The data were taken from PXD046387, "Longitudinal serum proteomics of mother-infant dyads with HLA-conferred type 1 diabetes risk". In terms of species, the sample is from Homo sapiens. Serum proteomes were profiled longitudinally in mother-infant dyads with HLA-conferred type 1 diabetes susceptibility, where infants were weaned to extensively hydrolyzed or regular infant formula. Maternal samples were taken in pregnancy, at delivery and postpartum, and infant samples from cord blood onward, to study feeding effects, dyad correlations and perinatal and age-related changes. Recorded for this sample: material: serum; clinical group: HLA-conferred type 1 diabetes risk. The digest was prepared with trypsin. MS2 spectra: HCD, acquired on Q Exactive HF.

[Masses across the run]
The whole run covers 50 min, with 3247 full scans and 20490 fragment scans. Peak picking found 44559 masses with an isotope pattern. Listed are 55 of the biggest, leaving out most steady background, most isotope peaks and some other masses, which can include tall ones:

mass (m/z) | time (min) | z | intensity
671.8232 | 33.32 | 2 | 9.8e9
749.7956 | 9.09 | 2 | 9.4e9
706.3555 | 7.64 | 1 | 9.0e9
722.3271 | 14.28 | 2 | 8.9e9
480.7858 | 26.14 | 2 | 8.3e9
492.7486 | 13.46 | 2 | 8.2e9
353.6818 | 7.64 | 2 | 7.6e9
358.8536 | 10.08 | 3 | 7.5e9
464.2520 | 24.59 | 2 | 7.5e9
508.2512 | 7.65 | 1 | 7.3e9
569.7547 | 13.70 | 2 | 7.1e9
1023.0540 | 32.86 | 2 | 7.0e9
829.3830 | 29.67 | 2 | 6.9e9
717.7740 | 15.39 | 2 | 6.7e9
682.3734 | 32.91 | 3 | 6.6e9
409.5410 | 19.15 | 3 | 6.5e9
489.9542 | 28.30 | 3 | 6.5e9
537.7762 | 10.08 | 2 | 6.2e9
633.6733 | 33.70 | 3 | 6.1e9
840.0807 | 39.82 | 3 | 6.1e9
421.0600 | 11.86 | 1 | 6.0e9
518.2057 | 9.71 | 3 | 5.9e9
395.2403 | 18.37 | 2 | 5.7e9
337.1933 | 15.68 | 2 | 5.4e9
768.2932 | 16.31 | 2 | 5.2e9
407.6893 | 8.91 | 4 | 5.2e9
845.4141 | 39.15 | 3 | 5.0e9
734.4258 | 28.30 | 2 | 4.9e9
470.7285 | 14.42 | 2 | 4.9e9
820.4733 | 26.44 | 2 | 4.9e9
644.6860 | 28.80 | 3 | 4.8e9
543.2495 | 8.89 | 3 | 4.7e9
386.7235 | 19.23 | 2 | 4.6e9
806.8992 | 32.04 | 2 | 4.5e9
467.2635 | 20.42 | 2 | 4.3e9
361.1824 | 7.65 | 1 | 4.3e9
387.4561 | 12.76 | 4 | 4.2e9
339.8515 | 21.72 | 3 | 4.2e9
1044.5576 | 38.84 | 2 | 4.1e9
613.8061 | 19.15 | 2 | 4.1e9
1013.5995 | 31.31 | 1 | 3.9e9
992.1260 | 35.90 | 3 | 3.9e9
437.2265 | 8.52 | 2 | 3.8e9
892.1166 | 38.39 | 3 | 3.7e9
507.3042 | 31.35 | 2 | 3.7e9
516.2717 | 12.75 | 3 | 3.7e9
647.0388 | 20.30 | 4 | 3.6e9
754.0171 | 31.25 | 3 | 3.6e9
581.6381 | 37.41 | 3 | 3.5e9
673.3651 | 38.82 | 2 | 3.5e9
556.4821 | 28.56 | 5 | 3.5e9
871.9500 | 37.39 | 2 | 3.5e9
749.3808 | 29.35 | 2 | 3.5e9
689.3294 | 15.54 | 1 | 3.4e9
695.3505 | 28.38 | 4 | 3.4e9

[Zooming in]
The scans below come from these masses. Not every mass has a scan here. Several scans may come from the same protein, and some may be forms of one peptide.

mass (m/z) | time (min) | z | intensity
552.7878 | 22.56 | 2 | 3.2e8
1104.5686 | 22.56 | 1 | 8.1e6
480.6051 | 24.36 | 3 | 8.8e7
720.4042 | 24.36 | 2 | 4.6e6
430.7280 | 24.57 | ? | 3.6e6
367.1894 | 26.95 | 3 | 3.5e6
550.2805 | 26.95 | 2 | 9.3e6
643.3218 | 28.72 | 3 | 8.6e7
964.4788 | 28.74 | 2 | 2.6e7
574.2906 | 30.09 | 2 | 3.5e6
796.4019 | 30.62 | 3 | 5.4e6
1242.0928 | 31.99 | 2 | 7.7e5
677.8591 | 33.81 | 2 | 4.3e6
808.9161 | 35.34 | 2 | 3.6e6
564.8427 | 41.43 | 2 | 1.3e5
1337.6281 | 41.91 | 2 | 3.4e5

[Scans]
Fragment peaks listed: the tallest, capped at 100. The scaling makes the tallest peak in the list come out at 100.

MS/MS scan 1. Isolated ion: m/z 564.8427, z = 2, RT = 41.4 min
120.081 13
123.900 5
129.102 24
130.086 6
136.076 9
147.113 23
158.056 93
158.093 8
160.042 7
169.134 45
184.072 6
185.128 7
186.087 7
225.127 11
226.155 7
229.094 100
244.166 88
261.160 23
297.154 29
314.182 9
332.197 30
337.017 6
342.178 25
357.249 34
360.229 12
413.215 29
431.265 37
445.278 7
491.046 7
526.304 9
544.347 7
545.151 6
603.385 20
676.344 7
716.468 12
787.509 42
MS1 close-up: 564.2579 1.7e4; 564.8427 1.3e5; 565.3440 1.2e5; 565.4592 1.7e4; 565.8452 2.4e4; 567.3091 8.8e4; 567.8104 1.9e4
Marked peaks:
* 120.081 = imm F
* 129.102 = y1-H2O
* 130.086 = y1-NH3
* 147.113 = y1
* 158.056 = b1
* 185.128 = int(AL)
* 226.155 = y2-H2O
* 229.094 = b2
* 244.166 = y2
* 261.160 = int(LF)
* 314.182 = a3
* 332.197 = int(ALF)
* 342.178 = b3
* 357.249 = y3
* 360.229 = int(LFV)
* 413.215 = b4
* 431.265 = int(ALFV)
* 445.278 = int(LALF)
* 526.304 = b5
* 603.385 = y5
* 716.468 = y6
* 787.509 = y7
Peptide matches:
1) (+43.01)-NALALFVLPK, probable

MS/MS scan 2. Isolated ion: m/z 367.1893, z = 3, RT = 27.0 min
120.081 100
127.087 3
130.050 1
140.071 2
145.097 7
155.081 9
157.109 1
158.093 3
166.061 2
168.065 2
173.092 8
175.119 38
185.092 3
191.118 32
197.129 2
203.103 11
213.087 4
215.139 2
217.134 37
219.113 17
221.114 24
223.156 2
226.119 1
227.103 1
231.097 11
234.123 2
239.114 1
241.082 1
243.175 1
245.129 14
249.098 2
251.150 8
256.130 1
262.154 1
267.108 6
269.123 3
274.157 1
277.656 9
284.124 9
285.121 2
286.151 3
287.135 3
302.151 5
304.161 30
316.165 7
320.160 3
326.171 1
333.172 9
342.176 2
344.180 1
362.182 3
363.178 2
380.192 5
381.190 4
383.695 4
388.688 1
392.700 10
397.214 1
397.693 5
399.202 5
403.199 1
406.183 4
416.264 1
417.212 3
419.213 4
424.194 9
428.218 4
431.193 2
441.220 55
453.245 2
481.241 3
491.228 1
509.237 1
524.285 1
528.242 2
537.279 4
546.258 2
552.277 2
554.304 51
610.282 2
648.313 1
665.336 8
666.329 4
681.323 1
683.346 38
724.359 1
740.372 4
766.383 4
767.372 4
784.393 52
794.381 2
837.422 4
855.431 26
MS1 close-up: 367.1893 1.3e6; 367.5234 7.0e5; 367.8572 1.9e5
Marked peaks:
* 120.081 = imm F
* 145.097 = int(AT-CO)
* 155.081 = int(AT-H2O)
* 157.109 = y1-H2O
* 158.093 = y1-NH3
* 173.092 = int(AT)
* 175.119 = y1
* 191.118 = int(FA-CO)
* 203.103 = int(TE-CO)
* 213.087 = int(TE-H2O)
* 217.134 = a2
* 219.113 = int(FA)
* 221.114 = y3++
* 223.156 = int(LH-CO)
* 231.097 = int(TE)
* 239.114 = int(HE-CO)
* 245.129 = b2
* 249.098 = int(HE-H2O)
* 251.150 = int(LH)
* 267.108 = int(HE)
* 277.656 = y4++
* 286.151 = y2-H2O
* 287.135 = y2-NH3
* 302.151 = int(FAT-H2O)
* 304.161 = y2
* 316.165 = b3
* 320.160 = int(FAT)
* 326.171 = int(TEL-H2O)
* 333.172 = y5-H2O++
* 342.176 = y5++
* 344.180 = int(TEL)
* 362.182 = int(ELH-H2O)
* 380.192 = int(ELH)
* 383.695 = y6-H2O++
* 392.700 = y6++
* 399.202 = b4-H2O
* 417.212 = b4
* 419.213 = y7-H2O++
* 424.194 = y3-NH3
* 428.218 = y7++
* 441.220 = y3
* 481.241 = int(TELH)
* 509.237 = int(ELHE)
* 528.242 = b5-H2O
* 537.279 = y4-NH3
* 546.258 = b5
* 554.304 = y4
* 665.336 = y5-H2O
* 683.346 = y5
* 766.383 = y6-H2O
* 767.372 = y6-NH3
* 784.393 = y6
* 837.422 = y7-H2O
* 855.431 = y7
Peptide matches:
1) PFATELHER, secure

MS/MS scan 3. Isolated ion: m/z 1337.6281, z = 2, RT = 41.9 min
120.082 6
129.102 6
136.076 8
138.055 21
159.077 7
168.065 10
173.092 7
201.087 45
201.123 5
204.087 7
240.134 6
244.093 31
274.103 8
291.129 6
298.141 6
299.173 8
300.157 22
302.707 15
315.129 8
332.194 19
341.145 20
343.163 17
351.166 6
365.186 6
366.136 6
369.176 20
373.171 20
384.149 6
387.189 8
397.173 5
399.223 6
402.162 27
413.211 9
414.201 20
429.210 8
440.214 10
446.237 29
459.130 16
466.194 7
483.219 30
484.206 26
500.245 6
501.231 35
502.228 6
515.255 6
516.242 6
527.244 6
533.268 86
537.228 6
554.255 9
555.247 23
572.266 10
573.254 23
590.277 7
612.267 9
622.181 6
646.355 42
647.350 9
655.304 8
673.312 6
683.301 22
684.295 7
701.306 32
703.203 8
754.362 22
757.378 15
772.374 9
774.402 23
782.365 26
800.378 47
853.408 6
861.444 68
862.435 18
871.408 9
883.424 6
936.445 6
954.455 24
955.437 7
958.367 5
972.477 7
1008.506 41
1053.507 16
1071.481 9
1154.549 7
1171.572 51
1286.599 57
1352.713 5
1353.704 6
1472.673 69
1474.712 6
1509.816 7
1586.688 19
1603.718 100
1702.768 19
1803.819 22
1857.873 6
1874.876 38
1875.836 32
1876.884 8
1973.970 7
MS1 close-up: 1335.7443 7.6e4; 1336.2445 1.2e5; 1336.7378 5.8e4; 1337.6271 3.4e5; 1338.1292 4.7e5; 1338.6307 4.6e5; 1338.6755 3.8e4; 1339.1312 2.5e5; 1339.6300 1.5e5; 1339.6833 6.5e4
Marked peaks:
* 120.082 = imm F
* 129.102 = y1-H2O
* 136.076 = imm Y
* 159.077 = int(SA)
* 173.092 = a2
* 201.087 = b2
* 201.123 = y2-NH3
* 244.093 = int(DQ)
* 274.103 = int(SAD)
* 299.173 = int(QVA)
* 300.157 = b3
* 315.129 = int(ADQ)
* 332.194 = y3
* 343.163 = int(DQV)
* 369.176 = b4-H2O
* 373.171 = int(VSAD)
* 387.189 = b4
* 402.162 = int(SADQ)
* 414.201 = int(ADQV)
* 429.210 = y4-NH3
* 440.214 = b5-H2O
* 446.237 = y4
* 515.255 = y5-H2O
* 516.242 = y5-NH3
* 533.268 = y5
* 555.247 = b6-H2O
* 573.254 = b6
* 646.355 = y6
* 673.312 = a7
* 683.301 = b7-H2O
* 684.295 = b7-NH3
* 701.306 = b7
* 757.378 = y7-NH3
* 774.402 = y7
* 782.365 = b8-H2O
* 800.378 = b8
* 853.408 = b9-H2O
* 861.444 = y8
* 871.408 = b9
* 954.455 = b10-H2O
* 955.437 = b10-NH3
* 972.477 = b10
* 1008.506 = y9
* 1053.507 = b11-H2O
* 1154.549 = y10-NH3
* 1171.572 = y10
* 1286.599 = y11
* 1472.673 = y12
* 1586.688 = y13-NH3
* 1603.718 = y13
* 1702.768 = y14
* 1803.819 = y15
* 1857.873 = y16-NH3
* 1874.876 = y16
* 1973.970 = y17
Peptide matches:
1) AEVSADQVATVMWDYFSQLSNNAK, secure

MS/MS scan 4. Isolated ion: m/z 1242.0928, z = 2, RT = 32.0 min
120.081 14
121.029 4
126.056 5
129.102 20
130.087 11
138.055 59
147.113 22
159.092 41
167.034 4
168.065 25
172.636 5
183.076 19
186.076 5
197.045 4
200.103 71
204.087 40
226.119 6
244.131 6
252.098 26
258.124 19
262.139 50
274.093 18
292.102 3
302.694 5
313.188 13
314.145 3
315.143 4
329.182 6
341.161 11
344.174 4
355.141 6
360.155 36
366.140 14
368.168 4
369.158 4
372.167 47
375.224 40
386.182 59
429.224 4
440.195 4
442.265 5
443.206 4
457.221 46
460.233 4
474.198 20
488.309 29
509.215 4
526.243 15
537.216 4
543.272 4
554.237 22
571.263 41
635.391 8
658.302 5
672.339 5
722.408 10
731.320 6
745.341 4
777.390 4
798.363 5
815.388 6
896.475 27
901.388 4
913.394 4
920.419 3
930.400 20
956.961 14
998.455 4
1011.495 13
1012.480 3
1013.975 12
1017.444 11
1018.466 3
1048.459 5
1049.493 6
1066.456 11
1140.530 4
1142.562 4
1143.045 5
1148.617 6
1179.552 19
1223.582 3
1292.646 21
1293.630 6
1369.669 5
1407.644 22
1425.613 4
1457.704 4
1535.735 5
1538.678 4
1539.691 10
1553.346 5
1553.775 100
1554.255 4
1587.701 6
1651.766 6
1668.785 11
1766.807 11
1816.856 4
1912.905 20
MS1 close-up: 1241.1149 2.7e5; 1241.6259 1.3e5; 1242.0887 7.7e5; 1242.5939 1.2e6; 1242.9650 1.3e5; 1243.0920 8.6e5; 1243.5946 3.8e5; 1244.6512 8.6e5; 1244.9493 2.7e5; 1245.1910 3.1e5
Marked peaks:
* 120.081 = imm F
* 129.102 = y1-H2O
* 130.087 = y1-NH3
* 147.113 = y1
* 159.092 = imm W
* 183.076 = b2-NH3
* 200.103 = b2
* 244.131 = y2-H2O
* 258.124 = int(WA)
* 262.139 = y2
* 313.188 = int(PSK)
* 315.143 = int(QW)
* 360.155 = int(PFD)
* 368.168 = b3-H2O
* 369.158 = b3-NH3
* 372.167 = int(WAN)
* 375.224 = y3
* 386.182 = b3
* 429.224 = a4
* 440.195 = b4-NH3
* 457.221 = b4
* 474.198 = int(NPFD)
* 488.309 = y4
* 554.237 = b5-NH3
* 571.263 = b5
* 658.302 = int(PSKTED)
* 672.339 = int(PFDPSK)
* 722.408 = y6
* 777.390 = y14++
* 798.363 = b7-NH3
* 815.388 = b7
* 896.475 = y8
* 913.394 = b8-NH3
* 930.400 = b8
* 956.961 = y17++
* 998.455 = b18++
* 1011.495 = y9
* 1013.975 = y18++
* 1049.493 = y19++
* 1140.530 = y10
* 1142.562 = y20++
* 1223.582 = y11-H2O
* 1369.669 = y12
* 1535.735 = y14-H2O
* 1553.775 = y14
* 1587.701 = b14
* 1651.766 = y15-NH3
* 1668.785 = y15
* 1912.905 = y17
Peptide matches:
1) AQWANPFDPSKTEDSSSFLIDK, secure

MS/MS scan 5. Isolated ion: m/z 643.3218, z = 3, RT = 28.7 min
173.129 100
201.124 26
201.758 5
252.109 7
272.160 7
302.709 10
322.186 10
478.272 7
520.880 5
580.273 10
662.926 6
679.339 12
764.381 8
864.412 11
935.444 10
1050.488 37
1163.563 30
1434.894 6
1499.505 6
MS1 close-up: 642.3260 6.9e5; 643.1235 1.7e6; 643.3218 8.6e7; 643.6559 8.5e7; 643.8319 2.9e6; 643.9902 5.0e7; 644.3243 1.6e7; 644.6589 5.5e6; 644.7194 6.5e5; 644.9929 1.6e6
Marked peaks:
* 173.129 = a2
* 201.124 = b2
* 252.109 = int(GGH)
* 272.160 = b3
* 322.186 = y2
* 580.273 = y4
* 679.339 = y5
* 764.381 = y13++
* 864.412 = y15++
* 935.444 = y7
* 1050.488 = y8
* 1163.563 = y9
Peptide matches:
1) SLAELGGHLDQQVEEFR, secure

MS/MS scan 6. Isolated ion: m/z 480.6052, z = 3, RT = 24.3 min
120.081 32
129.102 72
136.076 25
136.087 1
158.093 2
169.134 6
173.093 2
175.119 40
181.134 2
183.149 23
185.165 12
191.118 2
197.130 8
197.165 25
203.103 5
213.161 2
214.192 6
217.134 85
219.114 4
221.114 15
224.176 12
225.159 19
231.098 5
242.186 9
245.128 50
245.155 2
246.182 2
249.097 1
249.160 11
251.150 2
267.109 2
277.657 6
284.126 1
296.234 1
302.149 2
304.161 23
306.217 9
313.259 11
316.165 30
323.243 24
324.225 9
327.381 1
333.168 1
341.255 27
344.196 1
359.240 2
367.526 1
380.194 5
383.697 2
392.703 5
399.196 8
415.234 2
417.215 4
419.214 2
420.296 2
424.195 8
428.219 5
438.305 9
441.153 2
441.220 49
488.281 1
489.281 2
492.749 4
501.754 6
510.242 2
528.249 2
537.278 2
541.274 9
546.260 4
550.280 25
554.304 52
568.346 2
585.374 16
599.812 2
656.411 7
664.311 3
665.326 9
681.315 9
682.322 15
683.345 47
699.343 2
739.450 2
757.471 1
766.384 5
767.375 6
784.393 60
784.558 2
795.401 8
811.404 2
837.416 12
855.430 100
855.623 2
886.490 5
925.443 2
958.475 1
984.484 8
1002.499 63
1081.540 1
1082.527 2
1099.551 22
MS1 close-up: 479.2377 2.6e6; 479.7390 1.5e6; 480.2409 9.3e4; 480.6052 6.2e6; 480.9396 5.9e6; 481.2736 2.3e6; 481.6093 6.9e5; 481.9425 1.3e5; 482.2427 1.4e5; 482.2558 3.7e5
Relative to scan 2, the neutral mass is about 340.25 Da heavier. Shared peaks include scan 2's y3++, y4, y4++, y5, y6, y6++, y7 and y7++. Moved by the same mass: that scan's b2 to 585.374 (b5 here), b3 to 656.411 (b6 here).
Marked peaks:
* 120.081 = imm F
* 158.093 = y1-NH3
* 169.134 = int(VP-CO)
* 173.093 = int(AT)
* 175.119 = y1
* 185.165 = int(LV-CO)
* 191.118 = int(FA-CO)
* 197.130 = int(VP)
* 203.103 = int(TE-CO)
* 213.161 = int(LV)
* 214.192 = a2
* 217.134 = int(PF-CO)
* 219.114 = int(FA)
* 221.114 = y3++
* 224.176 = b2-H2O
* 225.159 = b2-NH3
* 231.098 = int(TE)
* 242.186 = b2
* 245.128 = int(PF)
* 249.097 = int(HE-H2O)
* 251.150 = int(LH)
* 267.109 = int(HE)
* 277.657 = y4++
* 304.161 = y2
* 313.259 = a3
* 316.165 = int(PFA)
* 323.243 = b3-H2O
* 324.225 = b3-NH3
* 333.168 = y5-H2O++
* 341.255 = b3
* 344.196 = int(VPF)
* 380.194 = int(ELH)
* 383.697 = y6-H2O++
* 392.703 = y6++
* 415.234 = int(VPFA)
* 417.215 = int(PFAT)
* 419.214 = y7-H2O++
* 420.296 = b4-H2O
* 424.195 = y3-NH3
* 428.219 = y7++
* 438.305 = b4
* 441.220 = y3
* 492.749 = y8-H2O++
* 501.754 = y8++
* 537.278 = y4-NH3
* 541.274 = y9-H2O++
* 550.280 = y9++
* 554.304 = y4
* 568.346 = b5-NH3
* 585.374 = b5
* 599.812 = y10++
* 656.411 = b6
* 683.345 = y5
* 739.450 = b7-H2O
* 766.384 = y6-H2O
* 767.375 = y6-NH3
* 784.393 = y6
* 837.416 = y7-H2O
* 855.430 = y7
* 984.484 = y8-H2O
* 1002.499 = y8
* 1081.540 = y9-H2O
* 1082.527 = y9-NH3
* 1099.551 = y9
Peptide matches:
1) KLVPFATELHER, secure

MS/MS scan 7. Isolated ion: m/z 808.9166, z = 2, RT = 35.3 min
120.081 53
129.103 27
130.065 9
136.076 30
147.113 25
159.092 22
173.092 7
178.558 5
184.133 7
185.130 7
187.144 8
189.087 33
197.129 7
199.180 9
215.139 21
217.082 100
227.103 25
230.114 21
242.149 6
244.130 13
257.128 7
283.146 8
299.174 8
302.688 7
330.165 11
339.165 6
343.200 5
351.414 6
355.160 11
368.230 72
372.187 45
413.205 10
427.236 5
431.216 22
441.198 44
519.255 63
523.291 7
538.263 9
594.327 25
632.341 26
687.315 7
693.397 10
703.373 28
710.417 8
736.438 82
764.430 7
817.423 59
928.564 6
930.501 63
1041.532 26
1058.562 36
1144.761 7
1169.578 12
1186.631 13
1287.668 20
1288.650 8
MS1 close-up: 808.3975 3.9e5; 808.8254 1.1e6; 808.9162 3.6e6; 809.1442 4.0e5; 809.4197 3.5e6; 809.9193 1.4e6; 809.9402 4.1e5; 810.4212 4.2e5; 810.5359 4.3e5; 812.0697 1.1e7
Marked peaks:
* 120.081 = imm F
* 129.103 = y1-H2O
* 147.113 = y1
* 185.130 = int(AL)
* 187.144 = int(LT-CO)
* 189.087 = a2
* 197.129 = int(LT-H2O)
* 215.139 = int(LT)
* 217.082 = b2
* 227.103 = y2-NH3
* 230.114 = int(TQ)
* 242.149 = int(QL)
* 244.130 = y2
* 330.165 = b3
* 343.200 = int(LTQ)
* 355.160 = y3-NH3
* 372.187 = y3
* 413.205 = b4-H2O
* 431.216 = b4
* 519.255 = y4
* 632.341 = y5
* 703.373 = y6
* 817.423 = y7
* 930.501 = y8
* 1041.532 = y9-NH3
* 1058.562 = y9
* 1169.578 = y10-NH3
* 1186.631 = y10
* 1287.668 = y11
Peptide matches:
1) SELTQQLNALFQD(-18.01)K, probable

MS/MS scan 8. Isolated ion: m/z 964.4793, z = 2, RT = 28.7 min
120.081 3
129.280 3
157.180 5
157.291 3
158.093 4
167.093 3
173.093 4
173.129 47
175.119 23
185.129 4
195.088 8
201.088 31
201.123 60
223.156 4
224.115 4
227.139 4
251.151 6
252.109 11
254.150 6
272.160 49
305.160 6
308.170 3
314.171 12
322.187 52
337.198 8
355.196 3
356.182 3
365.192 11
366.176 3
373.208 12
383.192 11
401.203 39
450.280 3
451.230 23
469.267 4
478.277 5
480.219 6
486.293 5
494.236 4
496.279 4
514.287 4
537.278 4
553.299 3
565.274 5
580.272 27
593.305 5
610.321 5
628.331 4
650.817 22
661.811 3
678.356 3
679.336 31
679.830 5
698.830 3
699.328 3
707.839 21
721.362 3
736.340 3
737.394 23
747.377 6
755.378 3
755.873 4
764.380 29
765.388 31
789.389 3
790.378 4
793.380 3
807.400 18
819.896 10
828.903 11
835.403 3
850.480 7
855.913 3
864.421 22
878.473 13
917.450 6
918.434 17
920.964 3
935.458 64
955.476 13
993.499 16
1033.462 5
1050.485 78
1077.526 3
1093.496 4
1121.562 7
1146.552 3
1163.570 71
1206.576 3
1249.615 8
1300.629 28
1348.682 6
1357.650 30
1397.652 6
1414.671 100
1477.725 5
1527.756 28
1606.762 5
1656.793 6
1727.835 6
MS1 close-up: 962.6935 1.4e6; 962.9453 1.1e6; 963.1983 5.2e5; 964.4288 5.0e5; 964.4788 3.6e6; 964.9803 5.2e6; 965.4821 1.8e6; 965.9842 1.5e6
Same neutral mass as scan 5, in a different charge state and at about the same time. The peaks in common include scan 5's y2, y4, y5, y7, y8, y9, y13++ and y15++.
Marked peaks:
* 120.081 = imm F
* 158.093 = y1-NH3
* 167.093 = int(GH-CO)
* 173.093 = int(AE-CO)
* 173.129 = a2
* 175.119 = y1
* 185.129 = int(LA)
* 195.088 = int(GH)
* 201.088 = int(AE)
* 201.123 = b2
* 223.156 = int(HL-CO)
* 251.151 = int(HL)
* 252.109 = int(GGH)
* 254.150 = b3-H2O
* 272.160 = b3
* 305.160 = y2-NH3
* 308.170 = int(GHL)
* 314.171 = int(LAE)
* 322.187 = y2
* 365.192 = int(LGGH)
* 366.176 = int(HLD)
* 373.208 = a4
* 401.203 = b4
* 451.230 = y3
* 486.293 = a5
* 494.236 = int(HLDQ)
* 496.279 = b5-H2O
* 514.287 = b5
* 553.299 = b6-H2O
* 580.272 = y4
* 610.321 = b7-H2O
* 628.331 = b7
* 650.817 = y10++
* 679.336 = y5
* 698.830 = y12-H2O++
* 699.328 = y12-NH3++
* 707.839 = y12++
* 737.394 = a8
* 747.377 = b8-H2O
* 755.378 = y13-H2O++
* 755.873 = y13-NH3++
* 764.380 = y13++
* 765.388 = b8
* 789.389 = y6-H2O
* 790.378 = y6-NH3
* 807.400 = y6
* 819.896 = y14-H2O++
* 828.903 = y14++
* 850.480 = a9
* 855.913 = y15-NH3++
* 864.421 = y15++
* 878.473 = b9
* 917.450 = y7-H2O
* 918.434 = y7-NH3
* 920.964 = y16++
* 935.458 = y7
* 955.476 = precursor-H2O++
* 993.499 = b10
* 1033.462 = y8-NH3
* 1050.485 = y8
* 1121.562 = b11
* 1146.552 = y9-NH3
* 1163.570 = y9
* 1249.615 = b12
* 1300.629 = y10
* 1348.682 = b13
* 1357.650 = y11
* 1397.652 = y12-NH3
* 1414.671 = y12
* 1477.725 = b14
* 1527.756 = y13
* 1606.762 = b15
* 1656.793 = y14
* 1727.835 = y15
Peptide matches:
1) SLAELGGHLDQQVEEFR, secure

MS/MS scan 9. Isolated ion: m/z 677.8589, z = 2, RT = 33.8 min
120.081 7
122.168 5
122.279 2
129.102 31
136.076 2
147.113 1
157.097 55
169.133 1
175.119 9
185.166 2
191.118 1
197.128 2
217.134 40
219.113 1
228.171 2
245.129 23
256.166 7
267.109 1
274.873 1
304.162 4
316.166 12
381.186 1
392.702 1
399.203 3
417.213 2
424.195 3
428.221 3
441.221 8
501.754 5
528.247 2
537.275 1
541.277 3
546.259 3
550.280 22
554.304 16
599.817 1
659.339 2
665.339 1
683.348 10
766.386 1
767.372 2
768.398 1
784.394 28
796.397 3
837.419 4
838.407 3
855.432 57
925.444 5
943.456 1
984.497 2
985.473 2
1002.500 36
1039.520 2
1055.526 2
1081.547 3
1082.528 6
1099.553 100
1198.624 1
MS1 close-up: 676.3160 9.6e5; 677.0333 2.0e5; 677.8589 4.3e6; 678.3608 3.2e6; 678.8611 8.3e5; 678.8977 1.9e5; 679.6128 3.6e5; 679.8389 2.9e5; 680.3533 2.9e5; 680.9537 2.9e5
Relative to scan 6, this peptide measures about 85.09 Da lighter. The peaks in common include that scan's y6++, y7, y7++, y8, y8++, y9, y9++ and y10++. Moved by the same mass: scan 6's b2 to 157.097 (b1 here), b3 to 256.166 (b2 here).
Marked peaks:
* 120.081 = imm F
* 129.102 = a1
* 157.097 = b1
* 169.133 = int(VP-CO)
* 175.119 = y1
* 191.118 = int(FA-CO)
* 197.128 = int(VP)
* 217.134 = int(PF-CO)
* 219.113 = int(FA)
* 228.171 = a2
* 245.129 = int(PF)
* 256.166 = b2
* 267.109 = int(HE)
* 304.162 = y2
* 316.166 = int(PFA)
* 392.702 = y6++
* 417.213 = int(PFAT)
* 424.195 = y3-NH3
* 428.221 = y7++
* 441.221 = y3
* 501.754 = y8++
* 537.275 = y4-NH3
* 541.277 = y9-H2O++
* 546.259 = int(PFATE)
* 550.280 = y9++
* 554.304 = y4
* 599.817 = y10++
* 659.339 = int(PFATEL)
* 665.339 = y5-H2O
* 683.348 = y5
* 766.386 = y6-H2O
* 767.372 = y6-NH3
* 784.394 = y6
* 837.419 = y7-H2O
* 838.407 = y7-NH3
* 855.432 = y7
* 984.497 = y8-H2O
* 985.473 = y8-NH3
* 1002.500 = y8
* 1081.547 = y9-H2O
* 1082.528 = y9-NH3
* 1099.553 = y9
* 1198.624 = y10
Peptide matches:
1) (+43.01)-LVPFATELHER, probable

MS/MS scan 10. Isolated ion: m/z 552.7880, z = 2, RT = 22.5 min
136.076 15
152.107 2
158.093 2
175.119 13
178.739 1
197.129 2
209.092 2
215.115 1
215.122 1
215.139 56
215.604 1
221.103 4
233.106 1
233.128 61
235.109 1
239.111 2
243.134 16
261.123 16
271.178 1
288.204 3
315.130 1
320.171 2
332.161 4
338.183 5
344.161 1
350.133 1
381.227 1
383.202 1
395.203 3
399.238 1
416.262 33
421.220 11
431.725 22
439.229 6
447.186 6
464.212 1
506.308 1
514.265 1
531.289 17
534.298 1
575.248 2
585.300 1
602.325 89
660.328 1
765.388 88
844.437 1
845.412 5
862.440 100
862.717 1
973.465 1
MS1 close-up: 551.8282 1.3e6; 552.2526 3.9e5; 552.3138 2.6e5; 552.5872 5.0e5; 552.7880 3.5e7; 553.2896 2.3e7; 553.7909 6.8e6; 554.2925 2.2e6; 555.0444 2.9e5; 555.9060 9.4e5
Marked peaks:
* 136.076 = imm Y
* 158.093 = y1-NH3
* 175.119 = y1
* 215.139 = a2
* 233.128 = int(PY-CO)
* 235.109 = int(YA)
* 243.134 = b2
* 261.123 = int(PY)
* 271.178 = y2-NH3
* 288.204 = y2
* 315.130 = int(ADQ)
* 332.161 = int(PYA)
* 350.133 = int(YAD)
* 383.202 = y6++
* 399.238 = y3-NH3
* 416.262 = y3
* 431.725 = y7++
* 447.186 = int(PYAD)
* 514.265 = y4-NH3
* 531.289 = y4
* 575.248 = int(PYADQ)
* 585.300 = y5-NH3
* 602.325 = y5
* 765.388 = y6
* 844.437 = y7-H2O
* 845.412 = y7-NH3
* 862.440 = y7
* 973.465 = y8-H2O
Peptide matches:
1) LEPYADQLR, secure

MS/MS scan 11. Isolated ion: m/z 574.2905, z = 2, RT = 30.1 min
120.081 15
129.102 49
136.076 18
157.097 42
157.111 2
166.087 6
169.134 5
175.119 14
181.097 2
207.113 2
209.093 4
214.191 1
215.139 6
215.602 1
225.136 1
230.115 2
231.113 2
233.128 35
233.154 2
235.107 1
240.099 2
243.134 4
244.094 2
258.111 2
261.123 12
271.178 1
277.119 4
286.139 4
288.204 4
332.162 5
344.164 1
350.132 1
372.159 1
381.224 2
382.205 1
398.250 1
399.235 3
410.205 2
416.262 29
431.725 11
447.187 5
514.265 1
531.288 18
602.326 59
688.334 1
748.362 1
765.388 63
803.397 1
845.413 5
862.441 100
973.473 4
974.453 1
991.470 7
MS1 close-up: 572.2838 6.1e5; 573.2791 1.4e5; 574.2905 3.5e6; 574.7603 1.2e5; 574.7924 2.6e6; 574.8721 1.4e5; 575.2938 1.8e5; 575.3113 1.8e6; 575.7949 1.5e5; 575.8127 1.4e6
Compared with scan 10, this peptide measures about 43.00 Da heavier. Recurring here: that scan's y1, y2, y3, y4, y5, y6, y7 and y7++. Moved by the same mass: scan 10's b2 to 286.139.
Marked peaks:
* 129.102 = a1
* 136.076 = imm Y
* 157.097 = b1
* 175.119 = y1
* 207.113 = int(YA-CO)
* 233.128 = int(PY-CO)
* 235.107 = int(YA)
* 244.094 = int(DQ)
* 261.123 = int(PY)
* 271.178 = y2-NH3
* 286.139 = b2
* 288.204 = y2
* 332.162 = int(PYA)
* 350.132 = int(YAD)
* 398.250 = y3-H2O
* 399.235 = y3-NH3
* 416.262 = y3
* 431.725 = y7++
* 447.187 = int(PYAD)
* 514.265 = y4-NH3
* 531.288 = y4
* 602.326 = y5
* 688.334 = int(PYADQL)
* 748.362 = y6-NH3
* 765.388 = y6
* 845.413 = y7-NH3
* 862.441 = y7
* 974.453 = y8-NH3
Peptide matches:
1) (+43.01)-LEPYADQLR, probable

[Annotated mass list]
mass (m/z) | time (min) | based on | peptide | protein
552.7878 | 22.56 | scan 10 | LEPYADQLR | APOA4
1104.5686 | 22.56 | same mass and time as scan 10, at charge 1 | LEPYADQLR | APOA4
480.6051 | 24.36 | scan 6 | KLVPFATELHER | APOA4
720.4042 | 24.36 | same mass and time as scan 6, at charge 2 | KLVPFATELHER | APOA4
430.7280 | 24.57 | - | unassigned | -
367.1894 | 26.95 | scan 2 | PFATELHER | APOA4
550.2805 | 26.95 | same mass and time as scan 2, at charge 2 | PFATELHER | APOA4
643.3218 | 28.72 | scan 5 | SLAELGGHLDQQVEEFR | APOA4
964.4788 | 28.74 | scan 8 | SLAELGGHLDQQVEEFR | APOA4
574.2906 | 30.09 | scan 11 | (+43.01)-LEPYADQLR | APOA4
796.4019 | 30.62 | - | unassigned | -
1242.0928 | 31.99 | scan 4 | AQWANPFDPSKTEDSSSFLIDK | SERPINA7
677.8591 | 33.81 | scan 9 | (+43.01)-LVPFATELHER | APOA4
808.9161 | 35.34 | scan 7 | SELTQQLNALFQD(-18.01)K | APOA4
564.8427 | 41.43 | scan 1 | (+43.01)-NALALFVLPK | SERPINA7
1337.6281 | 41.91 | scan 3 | AEVSADQVATVMWDYFSQLSNNAK | APOA4

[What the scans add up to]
- Scans 1 and 4: 2 peptides of Thyroxine-binding globulin (SERPINA7, P05543). These scans cover residues 208-229 and 264-273 of its 415 residues.
- Scans 2, 3, 5, 6, 7, 8, 9, 10 and 11: 7 peptides of Apolipoprotein A-IV (APOA4, P06727). These scans cover residues 20-43, 52-65, 79-90, 135-143 and 288-304 of its 396 residues.